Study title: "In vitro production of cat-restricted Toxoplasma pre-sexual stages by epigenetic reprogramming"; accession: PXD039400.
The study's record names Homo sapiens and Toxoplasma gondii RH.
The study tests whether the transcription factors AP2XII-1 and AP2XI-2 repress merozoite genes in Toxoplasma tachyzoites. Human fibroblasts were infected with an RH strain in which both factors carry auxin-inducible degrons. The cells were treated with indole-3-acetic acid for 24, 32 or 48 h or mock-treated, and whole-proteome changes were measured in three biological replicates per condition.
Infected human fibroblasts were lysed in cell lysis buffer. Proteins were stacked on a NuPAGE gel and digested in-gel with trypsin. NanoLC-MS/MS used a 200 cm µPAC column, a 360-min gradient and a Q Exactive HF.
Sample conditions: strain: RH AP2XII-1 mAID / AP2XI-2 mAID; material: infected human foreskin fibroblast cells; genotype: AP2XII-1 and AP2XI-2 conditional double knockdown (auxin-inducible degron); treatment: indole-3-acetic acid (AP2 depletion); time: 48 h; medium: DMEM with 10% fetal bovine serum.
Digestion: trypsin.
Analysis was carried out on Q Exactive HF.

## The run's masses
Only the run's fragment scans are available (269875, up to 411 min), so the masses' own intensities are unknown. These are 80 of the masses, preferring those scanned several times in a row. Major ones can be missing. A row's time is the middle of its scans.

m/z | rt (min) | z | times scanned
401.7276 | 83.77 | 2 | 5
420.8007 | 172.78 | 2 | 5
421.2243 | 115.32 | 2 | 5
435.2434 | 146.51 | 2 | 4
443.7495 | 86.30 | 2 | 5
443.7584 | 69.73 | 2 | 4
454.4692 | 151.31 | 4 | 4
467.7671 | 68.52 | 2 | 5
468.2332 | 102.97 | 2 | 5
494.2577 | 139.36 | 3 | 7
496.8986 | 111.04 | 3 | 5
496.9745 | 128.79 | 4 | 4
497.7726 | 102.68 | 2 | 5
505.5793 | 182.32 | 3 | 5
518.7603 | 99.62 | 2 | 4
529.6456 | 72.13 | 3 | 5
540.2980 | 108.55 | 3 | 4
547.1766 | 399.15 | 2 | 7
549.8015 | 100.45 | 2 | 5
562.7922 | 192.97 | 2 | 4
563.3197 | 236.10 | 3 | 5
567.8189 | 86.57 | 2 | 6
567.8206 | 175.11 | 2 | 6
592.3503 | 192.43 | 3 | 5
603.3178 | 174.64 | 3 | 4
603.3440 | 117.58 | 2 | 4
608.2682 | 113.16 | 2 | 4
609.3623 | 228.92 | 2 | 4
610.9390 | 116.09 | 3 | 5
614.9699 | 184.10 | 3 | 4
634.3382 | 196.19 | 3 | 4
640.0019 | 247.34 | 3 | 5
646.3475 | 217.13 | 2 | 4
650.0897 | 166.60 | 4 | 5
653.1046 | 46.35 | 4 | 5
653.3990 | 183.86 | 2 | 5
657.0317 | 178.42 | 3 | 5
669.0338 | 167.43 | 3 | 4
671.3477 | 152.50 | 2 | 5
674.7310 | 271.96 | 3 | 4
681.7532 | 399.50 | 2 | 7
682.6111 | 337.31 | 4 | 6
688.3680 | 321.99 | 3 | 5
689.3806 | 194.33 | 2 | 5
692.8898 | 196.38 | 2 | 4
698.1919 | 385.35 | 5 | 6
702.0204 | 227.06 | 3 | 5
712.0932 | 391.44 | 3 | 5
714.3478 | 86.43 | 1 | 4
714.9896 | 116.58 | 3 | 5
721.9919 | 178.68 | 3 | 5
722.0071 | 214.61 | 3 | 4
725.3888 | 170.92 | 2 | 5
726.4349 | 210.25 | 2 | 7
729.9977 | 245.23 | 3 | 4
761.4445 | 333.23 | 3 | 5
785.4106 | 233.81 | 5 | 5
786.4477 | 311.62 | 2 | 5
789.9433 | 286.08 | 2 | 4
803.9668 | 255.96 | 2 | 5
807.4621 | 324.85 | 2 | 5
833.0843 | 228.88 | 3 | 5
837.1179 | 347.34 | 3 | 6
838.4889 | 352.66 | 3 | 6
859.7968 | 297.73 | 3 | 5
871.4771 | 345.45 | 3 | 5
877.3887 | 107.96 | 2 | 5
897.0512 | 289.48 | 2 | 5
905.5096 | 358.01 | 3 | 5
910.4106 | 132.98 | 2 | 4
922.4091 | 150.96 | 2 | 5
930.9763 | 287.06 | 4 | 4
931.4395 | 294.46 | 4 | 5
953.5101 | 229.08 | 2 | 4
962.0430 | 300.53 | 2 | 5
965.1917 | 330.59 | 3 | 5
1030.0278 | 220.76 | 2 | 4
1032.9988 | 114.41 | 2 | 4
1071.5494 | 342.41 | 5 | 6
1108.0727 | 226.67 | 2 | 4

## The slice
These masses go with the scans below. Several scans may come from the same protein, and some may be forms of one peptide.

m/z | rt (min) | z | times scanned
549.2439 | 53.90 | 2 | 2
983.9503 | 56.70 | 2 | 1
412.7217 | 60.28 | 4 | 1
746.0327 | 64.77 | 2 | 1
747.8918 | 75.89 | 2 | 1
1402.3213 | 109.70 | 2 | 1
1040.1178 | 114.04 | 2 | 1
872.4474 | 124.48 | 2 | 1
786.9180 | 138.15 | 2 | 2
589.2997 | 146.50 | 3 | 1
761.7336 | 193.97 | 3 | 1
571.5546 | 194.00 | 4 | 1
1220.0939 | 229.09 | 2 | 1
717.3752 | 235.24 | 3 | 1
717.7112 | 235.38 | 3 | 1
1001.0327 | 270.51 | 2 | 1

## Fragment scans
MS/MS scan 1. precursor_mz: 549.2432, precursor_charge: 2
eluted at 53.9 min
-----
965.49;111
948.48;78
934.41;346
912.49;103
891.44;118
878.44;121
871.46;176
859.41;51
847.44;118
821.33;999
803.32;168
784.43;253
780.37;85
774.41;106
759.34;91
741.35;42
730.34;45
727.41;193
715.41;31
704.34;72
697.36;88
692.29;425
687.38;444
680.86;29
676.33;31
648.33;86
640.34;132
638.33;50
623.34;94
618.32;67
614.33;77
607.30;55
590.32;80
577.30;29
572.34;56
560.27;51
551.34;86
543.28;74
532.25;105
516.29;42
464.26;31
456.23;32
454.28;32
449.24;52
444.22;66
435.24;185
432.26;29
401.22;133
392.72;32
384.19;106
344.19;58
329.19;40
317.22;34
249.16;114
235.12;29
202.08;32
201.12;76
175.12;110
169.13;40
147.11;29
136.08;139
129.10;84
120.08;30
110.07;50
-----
Assignments: 175.12 (y1 +R) | 401.22 (y3 +PE) | 532.25 (y4 +M) | 692.29 (y5 +C[+57.0215]) | 821.33 (y6 +E) | 934.41 (y7 +L) | 384.19 (y3-NH3) | 803.32 (y6-H2O) | 249.16 (a2) | 136.08 (imm Y)
Potential peptides:
#1 YLEC[+57.0215]MPER | 99%
From: holo-[acyl-carrier-protein] synthase (BN1205_031430, B9PZJ0, Toxoplasma gondii)

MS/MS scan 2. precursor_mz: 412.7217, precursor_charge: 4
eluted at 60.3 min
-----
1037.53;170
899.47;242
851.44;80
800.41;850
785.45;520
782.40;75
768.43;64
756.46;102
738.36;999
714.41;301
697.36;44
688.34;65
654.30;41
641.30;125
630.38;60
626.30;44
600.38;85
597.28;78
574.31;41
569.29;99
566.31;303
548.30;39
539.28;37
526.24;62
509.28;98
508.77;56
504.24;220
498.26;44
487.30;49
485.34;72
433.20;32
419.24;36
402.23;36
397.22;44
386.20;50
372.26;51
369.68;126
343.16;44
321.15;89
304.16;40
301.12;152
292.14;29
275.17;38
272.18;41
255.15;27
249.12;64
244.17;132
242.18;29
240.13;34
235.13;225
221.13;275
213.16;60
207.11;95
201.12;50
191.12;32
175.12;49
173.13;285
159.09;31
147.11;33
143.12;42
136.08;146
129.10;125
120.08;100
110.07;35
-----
Assignments: 175.12 (y1 +R) | 304.16 (y2 +E) | 433.20 (y3 +E) | 504.24 (y4 +A) | 641.30 (y5 +H) | 321.15 (y5++) | 738.36 (y6 +P) | 369.68 (y6++) | 851.44 (y7 +I) | 1037.53 (y8 +W) | 498.26 (b5) | 397.22 (int. PIW) | 419.24 (int. IPHA) | 110.07 (imm H) | 159.09 (imm W)
Potential peptides:
#1 SGQKPIWIPHAEER | 99%
From: holo-[acyl-carrier-protein] synthase (BN1205_031430, B9PZJ0, Toxoplasma gondii)
Further peaks fit a co-eluting peptide: VAYVSFGPHAGK (3+), giving 147.11 (y1) | 275.17 (y3) | 566.31 (y6) | 800.41 (y8) | 899.47 (y9)

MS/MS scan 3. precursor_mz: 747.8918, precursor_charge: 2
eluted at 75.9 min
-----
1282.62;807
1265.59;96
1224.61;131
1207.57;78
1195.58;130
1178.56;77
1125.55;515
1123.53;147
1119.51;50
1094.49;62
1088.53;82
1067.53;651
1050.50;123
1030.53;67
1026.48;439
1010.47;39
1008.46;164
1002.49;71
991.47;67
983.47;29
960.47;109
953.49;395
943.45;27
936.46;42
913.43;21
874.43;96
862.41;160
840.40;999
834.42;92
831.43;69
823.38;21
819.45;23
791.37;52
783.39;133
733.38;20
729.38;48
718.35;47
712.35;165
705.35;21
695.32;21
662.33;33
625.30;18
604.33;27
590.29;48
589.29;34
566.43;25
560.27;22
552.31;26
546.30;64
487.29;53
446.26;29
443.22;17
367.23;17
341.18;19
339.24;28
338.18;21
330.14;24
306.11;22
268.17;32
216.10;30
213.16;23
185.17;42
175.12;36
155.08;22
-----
Assignments: 175.12 (y1 +R) | 338.18 (y2 +Y) | 552.31 (y4 +TL) | 712.35 (y5 +C[+57.0215]) | 783.39 (y6 +A) | 840.40 (y7 +G) | 953.49 (y8 +L) | 1067.53 (y9 +N) | 1282.62 (y11 +SQ) | 213.16 (b2 +LV) | 695.32 (y5-NH3) | 823.38 (y7-NH3) | 936.46 (y8-NH3) | 1050.50 (y9-NH3) | 1178.56 (y10-NH3) | 589.29 (y10-H2O++) | 1265.59 (y11-NH3) | 185.17 (a2) | 216.10 (int. SQ) | 330.14 (int. SQN) | 443.22 (int. SQNL)
Potential peptides:
#1 LVSQNLGAC[+57.0215]TLYR | 99%
From: asparaginase (BN1205_082500, B9QDU8, Toxoplasma gondii)

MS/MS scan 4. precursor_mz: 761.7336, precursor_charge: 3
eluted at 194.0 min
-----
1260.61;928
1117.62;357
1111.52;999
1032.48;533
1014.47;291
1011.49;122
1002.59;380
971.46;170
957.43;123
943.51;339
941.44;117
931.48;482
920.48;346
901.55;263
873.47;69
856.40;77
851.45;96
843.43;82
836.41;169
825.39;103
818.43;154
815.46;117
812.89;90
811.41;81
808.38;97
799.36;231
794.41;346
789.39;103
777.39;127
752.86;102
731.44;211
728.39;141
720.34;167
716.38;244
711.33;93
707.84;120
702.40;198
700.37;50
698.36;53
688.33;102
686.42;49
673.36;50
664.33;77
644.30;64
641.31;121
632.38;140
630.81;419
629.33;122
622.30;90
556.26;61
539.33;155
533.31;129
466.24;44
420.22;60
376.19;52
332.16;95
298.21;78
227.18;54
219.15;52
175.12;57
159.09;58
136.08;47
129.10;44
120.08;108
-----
Assignments: 175.12 (y1 +R) | 420.22 (y4 +SAS) | 533.31 (y5 +L) | 632.38 (y6 +V) | 731.44 (y7 +V) | 901.55 (y9 +GL) | 1002.59 (y10 +T) | 1117.62 (y11 +D) | 851.45 (y16++) | 700.37 (y19+++ +FIH) | 332.16 (b3 +SPF) | 843.43 (b7) | 641.31 (b11++) | 720.34 (b13++ +TG) | 825.39 (b7-H2O) | 1011.49 (b9-H2O) | 711.33 (b13-H2O++) | 120.08 (imm F)
Potential peptides:
#1 SPFIHFNVSHDTGLVVLSASR | 99%
From: holo-[acyl-carrier-protein] synthase (BN1205_031430, B9PZJ0, Toxoplasma gondii)

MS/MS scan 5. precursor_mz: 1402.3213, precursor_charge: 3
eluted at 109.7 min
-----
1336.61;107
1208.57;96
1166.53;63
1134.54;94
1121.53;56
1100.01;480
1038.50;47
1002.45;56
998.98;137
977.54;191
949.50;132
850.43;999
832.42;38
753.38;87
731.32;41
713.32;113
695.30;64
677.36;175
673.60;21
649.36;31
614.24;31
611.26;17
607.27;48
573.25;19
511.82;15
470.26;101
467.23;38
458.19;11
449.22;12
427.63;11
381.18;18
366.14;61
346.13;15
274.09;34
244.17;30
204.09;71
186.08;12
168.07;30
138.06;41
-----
Assignments: nothing assigned
Potential peptides: none found

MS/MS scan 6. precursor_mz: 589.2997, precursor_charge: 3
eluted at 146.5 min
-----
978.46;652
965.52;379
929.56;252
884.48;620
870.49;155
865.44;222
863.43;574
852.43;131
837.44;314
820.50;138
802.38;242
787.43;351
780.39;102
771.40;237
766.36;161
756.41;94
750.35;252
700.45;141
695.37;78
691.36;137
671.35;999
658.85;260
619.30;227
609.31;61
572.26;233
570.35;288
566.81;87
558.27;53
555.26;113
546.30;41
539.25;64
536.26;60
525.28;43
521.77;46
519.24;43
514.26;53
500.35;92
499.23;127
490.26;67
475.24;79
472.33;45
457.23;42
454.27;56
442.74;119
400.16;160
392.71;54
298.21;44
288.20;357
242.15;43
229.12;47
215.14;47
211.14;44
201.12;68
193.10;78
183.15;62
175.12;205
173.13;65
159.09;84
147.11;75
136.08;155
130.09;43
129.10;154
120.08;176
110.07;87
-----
Assignments: 175.12 (y1 +R) | 288.20 (y2 +I) | 490.26 (y4 +SD) | 619.30 (y5 +E) | 750.35 (y6 +M) | 863.43 (y7 +L) | 978.46 (y8 +D) | 658.85 (y11++ +PLK) | 771.40 (b8-NH3) | 193.10 (a2) | 454.27 (int. PLKD) | 136.08 (imm Y)
Potential peptides:
#1 GYTGAPLKDLMESDIR | 99%
From: asparaginase (BN1205_082500, B9QDU8, Toxoplasma gondii)

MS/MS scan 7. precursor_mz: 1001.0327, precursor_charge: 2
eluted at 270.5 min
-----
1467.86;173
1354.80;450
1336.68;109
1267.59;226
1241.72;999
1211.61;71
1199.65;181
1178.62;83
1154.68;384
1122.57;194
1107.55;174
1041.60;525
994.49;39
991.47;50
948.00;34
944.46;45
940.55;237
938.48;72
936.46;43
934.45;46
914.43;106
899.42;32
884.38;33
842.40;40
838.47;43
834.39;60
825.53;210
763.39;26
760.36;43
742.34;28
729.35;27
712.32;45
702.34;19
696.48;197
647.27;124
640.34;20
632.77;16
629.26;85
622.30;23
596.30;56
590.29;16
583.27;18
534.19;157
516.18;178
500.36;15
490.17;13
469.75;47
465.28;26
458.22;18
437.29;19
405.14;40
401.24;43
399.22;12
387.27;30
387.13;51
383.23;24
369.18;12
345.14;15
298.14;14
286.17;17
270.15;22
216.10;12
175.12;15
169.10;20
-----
Assignments: 175.12 (y1 +R) | 387.27 (y3 +LV) | 500.36 (y4 +I) | 696.48 (y6 +PV) | 825.53 (y7 +E) | 940.55 (y8 +D) | 1041.60 (y9 +T) | 1154.68 (y10 +L) | 1241.72 (y11 +S) | 1354.80 (y12 +L) | 405.14 (b3 +[+42.0106]-M[+15.9949]NT) | 534.19 (b4 +E) | 647.27 (b5 +L) | 760.36 (b6 +L) | 387.13 (b3-H2O) | 516.18 (b4-H2O) | 583.27 (b5-CH4SO) | 629.26 (b5-H2O) | 742.34 (b6-H2O) | 216.10 (int. NT) | 345.14 (int. NTE) | 458.22 (int. NTEL)
Potential peptides:
#1 [+42.0106]-M[+15.9949]NTELLSLTDEPVILVR | 99%
From: holo-[acyl-carrier-protein] synthase (BN1205_031430, B9PZJ0, Toxoplasma gondii)

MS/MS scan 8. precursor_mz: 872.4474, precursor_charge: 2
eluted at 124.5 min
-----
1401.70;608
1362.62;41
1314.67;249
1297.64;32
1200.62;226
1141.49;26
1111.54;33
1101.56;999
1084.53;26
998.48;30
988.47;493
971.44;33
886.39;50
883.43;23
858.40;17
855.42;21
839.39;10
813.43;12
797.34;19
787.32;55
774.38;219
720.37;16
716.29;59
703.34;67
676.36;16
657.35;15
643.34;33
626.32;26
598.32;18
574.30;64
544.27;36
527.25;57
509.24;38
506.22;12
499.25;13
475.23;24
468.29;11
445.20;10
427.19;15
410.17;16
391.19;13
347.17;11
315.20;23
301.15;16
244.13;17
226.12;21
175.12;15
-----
Assignments: 175.12 (y1 +R) | 347.17 (y3 +GD) | 475.23 (y4 +Q) | 574.30 (y5 +V) | 703.34 (y6 +E) | 774.38 (y7 +A) | 988.47 (y9 +DV) | 1101.56 (y10 +L) | 1200.62 (y11 +V) | 1314.67 (y12 +N) | 1401.70 (y13 +S) | 244.13 (b3 +VSG) | 544.27 (b6 +VSN) | 643.34 (b7 +V) | 971.44 (y9-NH3) | 1084.53 (y10-NH3) | 1297.64 (y12-NH3) | 226.12 (b3-H2O) | 527.25 (b6-NH3) | 626.32 (b7-NH3) | 301.15 (int. VSN)
Potential peptides:
#1 VSGVSNVLDVAEVQGDR | 99%
From: asparaginase (BN1205_082500, B9QDU8, Toxoplasma gondii)

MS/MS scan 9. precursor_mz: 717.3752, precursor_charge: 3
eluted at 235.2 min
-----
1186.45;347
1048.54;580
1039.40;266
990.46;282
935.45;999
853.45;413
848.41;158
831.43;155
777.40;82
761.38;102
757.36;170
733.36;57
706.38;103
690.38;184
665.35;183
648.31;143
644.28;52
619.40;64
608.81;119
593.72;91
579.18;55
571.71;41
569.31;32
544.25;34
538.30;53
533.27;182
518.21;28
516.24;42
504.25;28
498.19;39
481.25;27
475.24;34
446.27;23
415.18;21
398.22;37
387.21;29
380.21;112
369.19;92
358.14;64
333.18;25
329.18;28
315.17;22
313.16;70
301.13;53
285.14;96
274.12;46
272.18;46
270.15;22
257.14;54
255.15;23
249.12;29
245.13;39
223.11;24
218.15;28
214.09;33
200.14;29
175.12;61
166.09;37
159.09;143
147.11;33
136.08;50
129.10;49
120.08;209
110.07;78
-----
Assignments: 147.11 (y1 +K) | 333.18 (y3 +EG) | 446.27 (y4 +I) | 690.38 (y6 +PF) | 285.14 (b2 +HF) | 398.22 (b3 +I) | 608.81 (b11++) | 665.35 (b12++ +L) | 129.10 (y1-H2O) | 315.17 (y3-H2O) | 380.21 (b3-H2O) | 257.14 (a2) | 110.07 (imm H) | 120.08 (imm F)
Potential peptides:
#1 HFIPEVEHGLGLMPFIEGK | 90%
From: AGC kinase (BN1205_043720, V4ZD75, Toxoplasma gondii)

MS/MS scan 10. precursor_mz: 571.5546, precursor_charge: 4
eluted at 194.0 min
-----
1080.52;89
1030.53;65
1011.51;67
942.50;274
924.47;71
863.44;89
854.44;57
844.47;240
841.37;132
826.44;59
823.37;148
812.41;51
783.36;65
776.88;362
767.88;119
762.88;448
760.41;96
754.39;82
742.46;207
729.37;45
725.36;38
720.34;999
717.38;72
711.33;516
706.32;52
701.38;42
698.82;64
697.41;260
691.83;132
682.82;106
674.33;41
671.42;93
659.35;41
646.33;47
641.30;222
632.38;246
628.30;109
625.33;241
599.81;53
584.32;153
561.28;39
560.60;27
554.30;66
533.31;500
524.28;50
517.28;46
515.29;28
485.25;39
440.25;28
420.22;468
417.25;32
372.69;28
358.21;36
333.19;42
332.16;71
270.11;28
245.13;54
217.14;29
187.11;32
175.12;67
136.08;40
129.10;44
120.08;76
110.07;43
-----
Same neutral mass as scan 4, at another charge and at about the same time. Shared peaks include scan 4's b3, b11++, b13++, y1, y4, y5 and y6.
Assignments: 175.12 (y1 +R) | 333.19 (y3 +AS) | 420.22 (y4 +S) | 533.31 (y5 +L) | 632.38 (y6 +V) | 332.16 (b3 +SPF) | 729.37 (b6 +IHF) | 942.50 (b8 +NV) | 641.30 (b11++ +SHD) | 691.83 (b12++ +T) | 720.34 (b13++ +G) | 776.88 (b14++ +L) | 245.13 (y2-NH3) | 515.29 (y5-H2O) | 924.47 (b8-H2O) | 682.82 (b12-H2O++) | 711.33 (b13-H2O++) | 767.88 (b14-H2O++) | 701.38 (a6) | 187.11 (int. VS) | 358.21 (int. PFI) | 110.07 (imm H) | 120.08 (imm F)
Potential peptides:
#1 SPFIHFNVSHDTGLVVLSASR | 99%
From: holo-[acyl-carrier-protein] synthase (BN1205_031430, B9PZJ0, Toxoplasma gondii)
Further peaks fit a co-eluting peptide: DVKPHSLDGLRPDEFLGLTHTYSVR (5+), giving 440.25 (b4) | 524.28 (y4) | 625.33 (y5) | 863.44 (y7)

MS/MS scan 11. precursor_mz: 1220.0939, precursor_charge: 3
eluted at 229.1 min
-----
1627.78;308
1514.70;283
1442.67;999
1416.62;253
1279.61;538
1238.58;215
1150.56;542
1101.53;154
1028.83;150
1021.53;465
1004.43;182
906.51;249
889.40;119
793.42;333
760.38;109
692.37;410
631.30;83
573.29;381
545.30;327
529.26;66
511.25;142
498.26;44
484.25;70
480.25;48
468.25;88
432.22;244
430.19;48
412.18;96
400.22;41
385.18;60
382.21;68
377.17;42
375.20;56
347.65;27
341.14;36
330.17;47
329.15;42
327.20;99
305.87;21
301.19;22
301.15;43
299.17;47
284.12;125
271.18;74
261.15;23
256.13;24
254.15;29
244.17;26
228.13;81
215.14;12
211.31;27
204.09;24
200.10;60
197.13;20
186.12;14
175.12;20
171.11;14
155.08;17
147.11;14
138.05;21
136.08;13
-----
Assignments: nothing assigned
Potential peptides: unassigned

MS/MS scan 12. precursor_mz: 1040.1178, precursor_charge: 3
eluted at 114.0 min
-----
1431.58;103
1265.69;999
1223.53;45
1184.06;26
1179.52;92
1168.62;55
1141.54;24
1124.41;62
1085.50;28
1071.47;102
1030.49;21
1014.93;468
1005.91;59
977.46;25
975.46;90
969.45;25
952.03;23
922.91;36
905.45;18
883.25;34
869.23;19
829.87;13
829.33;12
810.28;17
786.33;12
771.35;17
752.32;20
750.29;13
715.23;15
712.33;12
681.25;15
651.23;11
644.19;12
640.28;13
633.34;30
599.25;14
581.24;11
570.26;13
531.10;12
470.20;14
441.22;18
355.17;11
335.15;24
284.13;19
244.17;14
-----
Assignments: 335.15 (y2 +C[+57.0215]R) | 681.25 (y5 +C[+57.0215]AD) | 810.28 (y6 +E) | 1124.41 (y9 +QAD) | 1431.58 (y12 +GLH) | 1014.93 (y18++) | 1071.47 (y19++ +L) | 1179.52 (y21++ +SE) | 829.33 (y14-NH3++) | 1005.91 (y18-H2O++) | 284.13 (int. PAD)
Potential peptides:
#1 STEPADASSELPSGLQDGLHQADEC[+57.0215]ADC[+57.0215]R via the M+2 peak | 90%
From: AGC kinase (BN1205_043720, V4ZD75, Toxoplasma gondii)

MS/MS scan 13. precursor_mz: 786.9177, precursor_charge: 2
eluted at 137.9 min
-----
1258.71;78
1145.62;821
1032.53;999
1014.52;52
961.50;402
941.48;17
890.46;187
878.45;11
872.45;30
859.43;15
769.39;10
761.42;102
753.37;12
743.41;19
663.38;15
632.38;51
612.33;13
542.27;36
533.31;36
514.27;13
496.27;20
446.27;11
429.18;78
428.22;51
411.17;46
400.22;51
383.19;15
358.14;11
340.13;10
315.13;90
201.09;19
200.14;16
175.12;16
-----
Assignments: 175.12 (y1 +R) | 446.27 (y4 +SAL) | 533.31 (y5 +S) | 632.38 (y6 +V) | 761.42 (y7 +E) | 890.46 (y8 +E) | 961.50 (y9 +A) | 1032.53 (y10 +A) | 1145.62 (y11 +I) | 1258.71 (y12 +I) | 201.09 (b2 +AE) | 315.13 (b3 +N) | 428.22 (b4 +I) | 612.33 (b6 +IA) | 743.41 (y7-H2O) | 872.45 (y8-H2O) | 1014.52 (y10-H2O) | 400.22 (a4)
Potential peptides:
#1 AENIIAAEEVSSALR | 99%
From: holo-[acyl-carrier-protein] synthase (BN1205_031430, B9PZJ0, Toxoplasma gondii)

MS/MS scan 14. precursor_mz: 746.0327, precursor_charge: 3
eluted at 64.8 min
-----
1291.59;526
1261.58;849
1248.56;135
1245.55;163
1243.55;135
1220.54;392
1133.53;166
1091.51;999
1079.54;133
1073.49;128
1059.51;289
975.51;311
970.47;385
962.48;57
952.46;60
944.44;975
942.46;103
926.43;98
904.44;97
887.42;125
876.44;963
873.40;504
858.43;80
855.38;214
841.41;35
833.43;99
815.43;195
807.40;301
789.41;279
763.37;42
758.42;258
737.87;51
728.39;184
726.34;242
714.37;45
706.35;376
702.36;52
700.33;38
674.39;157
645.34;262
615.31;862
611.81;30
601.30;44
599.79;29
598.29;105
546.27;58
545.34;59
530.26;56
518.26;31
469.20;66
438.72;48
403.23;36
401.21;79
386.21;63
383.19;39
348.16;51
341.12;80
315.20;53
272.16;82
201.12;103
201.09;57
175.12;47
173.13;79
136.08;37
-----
Assignments: 175.12 (y1 +R) | 545.34 (y4 +EKL) | 674.39 (y5 +E) | 789.41 (y6 +D) | 876.44 (y7 +S) | 438.72 (y7++) | 975.51 (y8 +V) | 546.27 (b4) | 645.34 (b5 +V) | 758.42 (b6 +L) | 815.43 (b7 +G) | 1059.51 (b9 +ED) | 530.26 (b9++) | 1261.58 (b11 +SD) | 386.21 (y6-H2O++) | 858.43 (y7-H2O) | 1243.55 (b11-H2O) | 136.08 (imm Y)
Potential peptides:
#1 ERPYVLGEDSDVSDEEKLR | 99%
From: holo-[acyl-carrier-protein] synthase (BN1205_031430, B9PZJ0, Toxoplasma gondii)
Further peaks fit a co-eluting peptide: SLAEFAEEPDQQK (2+), giving 201.12 (b2) | 272.16 (b3) | 401.21 (b4) | 403.23 (y3) | 518.26 (y4) | 615.31 (y5) | 873.40 (y7) | 944.44 (y8) | 1091.51 (y9) | 1220.54 (y10) | 1291.59 (y11)

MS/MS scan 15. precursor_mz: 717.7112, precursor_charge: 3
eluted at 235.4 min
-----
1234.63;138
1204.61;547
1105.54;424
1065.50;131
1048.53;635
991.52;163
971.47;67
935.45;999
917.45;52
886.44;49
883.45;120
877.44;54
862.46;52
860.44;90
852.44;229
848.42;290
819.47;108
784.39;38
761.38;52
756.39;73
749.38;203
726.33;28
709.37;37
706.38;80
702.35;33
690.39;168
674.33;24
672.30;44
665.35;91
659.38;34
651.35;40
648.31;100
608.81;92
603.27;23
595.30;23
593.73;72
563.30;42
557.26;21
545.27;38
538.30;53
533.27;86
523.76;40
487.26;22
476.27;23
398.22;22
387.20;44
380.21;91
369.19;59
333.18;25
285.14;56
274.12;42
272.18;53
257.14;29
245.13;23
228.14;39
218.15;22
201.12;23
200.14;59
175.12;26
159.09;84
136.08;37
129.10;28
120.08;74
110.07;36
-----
Assignments: 333.18 (y3 +EGK) | 690.39 (y6 +PFI) | 991.52 (y9 +GLM) | 285.14 (b2 +HF) | 398.22 (b3 +I) | 523.76 (b9++) | 608.81 (b11++ +LG) | 665.35 (b12++ +L) | 129.10 (y1-H2O) | 380.21 (b3-H2O) | 971.47 (b8-H2O) | 257.14 (a2) | 110.07 (imm H) | 120.08 (imm F)
Potential peptides:
#1 HFIPEVEHGLGLMPFIEGK via the M+1 peak | 99%
From: AGC kinase (BN1205_043720, V4ZD75, Toxoplasma gondii)

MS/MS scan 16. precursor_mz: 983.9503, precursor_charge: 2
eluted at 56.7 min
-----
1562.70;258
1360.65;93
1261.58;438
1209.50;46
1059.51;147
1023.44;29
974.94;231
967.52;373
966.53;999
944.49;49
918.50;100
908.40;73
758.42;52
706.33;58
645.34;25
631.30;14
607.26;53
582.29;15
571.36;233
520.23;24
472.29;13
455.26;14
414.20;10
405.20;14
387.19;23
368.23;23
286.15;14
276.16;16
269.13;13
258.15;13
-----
Against scan 14, this peptide measures about 269.19 Da lighter. Shared peaks include that scan's b5, b6, b9 and b11. Shifted by that mass: that scan's y4 to 276.16 (y2 here), y5 to 405.20 (y3 here), y6 to 520.23 (y4 here), y7 to 607.26 (y5 here), y8 to 706.33 (y6 here).
Assignments: 276.16 (y2 +EK) | 405.20 (y3 +E) | 520.23 (y4 +D) | 607.26 (y5 +S) | 706.33 (y6 +V) | 908.40 (y8 +SD) | 1209.50 (y11 +GED) | 286.15 (b2 +ER) | 645.34 (b5 +PYV) | 758.42 (b6 +L) | 944.49 (b8 +GE) | 1059.51 (b9 +D) | 1261.58 (b11 +SD) | 631.30 (b11++) | 1360.65 (b12 +V) | 1562.70 (b14 +SD) | 258.15 (y2-H2O) | 387.19 (y3-H2O) | 269.13 (b2-NH3) | 974.94 (precursor-H2O++)
Potential peptides:
#1 ERPYVLGEDSDVSDEEK | 99%
From: holo-[acyl-carrier-protein] synthase (BN1205_031430, B9PZJ0, Toxoplasma gondii)

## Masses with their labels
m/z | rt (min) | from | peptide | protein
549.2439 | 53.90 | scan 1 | YLEC[+57.0215]MPER | holo-[acyl-carrier-protein] synthase (B9PZJ0)
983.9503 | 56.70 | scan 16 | ERPYVLGEDSDVSDEEK | holo-[acyl-carrier-protein] synthase (B9PZJ0)
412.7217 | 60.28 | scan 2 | SGQKPIWIPHAEER | holo-[acyl-carrier-protein] synthase (B9PZJ0)
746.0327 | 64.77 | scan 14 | ERPYVLGEDSDVSDEEKLR | holo-[acyl-carrier-protein] synthase (B9PZJ0)
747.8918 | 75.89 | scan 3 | LVSQNLGAC[+57.0215]TLYR | asparaginase (B9QDU8)
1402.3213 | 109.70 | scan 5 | no label | -
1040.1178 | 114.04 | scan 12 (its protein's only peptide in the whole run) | STEPADASSELPSGLQDGLHQADEC[+57.0215]ADC[+57.0215]R via the M+2 peak | AGC kinase (V4ZD75) (rests on one peptide)
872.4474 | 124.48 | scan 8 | VSGVSNVLDVAEVQGDR | asparaginase (B9QDU8)
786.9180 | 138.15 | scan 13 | AENIIAAEEVSSALR | holo-[acyl-carrier-protein] synthase (B9PZJ0)
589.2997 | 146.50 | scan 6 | GYTGAPLKDLMESDIR | asparaginase (B9QDU8)
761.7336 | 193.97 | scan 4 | SPFIHFNVSHDTGLVVLSASR | holo-[acyl-carrier-protein] synthase (B9PZJ0)
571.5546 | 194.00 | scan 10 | SPFIHFNVSHDTGLVVLSASR | holo-[acyl-carrier-protein] synthase (B9PZJ0)
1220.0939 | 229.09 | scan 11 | no label | -
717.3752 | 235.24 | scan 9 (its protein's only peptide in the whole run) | HFIPEVEHGLGLMPFIEGK | AGC kinase (V4ZD75) (rests on one peptide)
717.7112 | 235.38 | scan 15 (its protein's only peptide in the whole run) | HFIPEVEHGLGLMPFIEGK via the M+1 peak | AGC kinase (V4ZD75) (rests on one peptide)
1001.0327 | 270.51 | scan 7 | [+42.0106]-M[+15.9949]NTELLSLTDEPVILVR | holo-[acyl-carrier-protein] synthase (B9PZJ0)

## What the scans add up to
- Scans 1, 2, 4, 7, 10, 13, 14 and 16: 7 peptides of holo-[acyl-carrier-protein] synthase (BN1205_031430, B9PZJ0, Toxoplasma gondii). These scans cover residues 1-17, 34-48, 128-162, 197-215 and 363-370 of its 437 residues.
- Scans 3, 6 and 8: 3 peptides of asparaginase (BN1205_082500, B9QDU8, Toxoplasma gondii). These scans cover residues 585-600, 610-626 and 652-664 of its 673 residues.
- Scans 9, 12 and 15: 2 peptides of AGC kinase (BN1205_043720, V4ZD75, Toxoplasma gondii). These scans cover residues 76-104 and 666-684 of its 698 residues.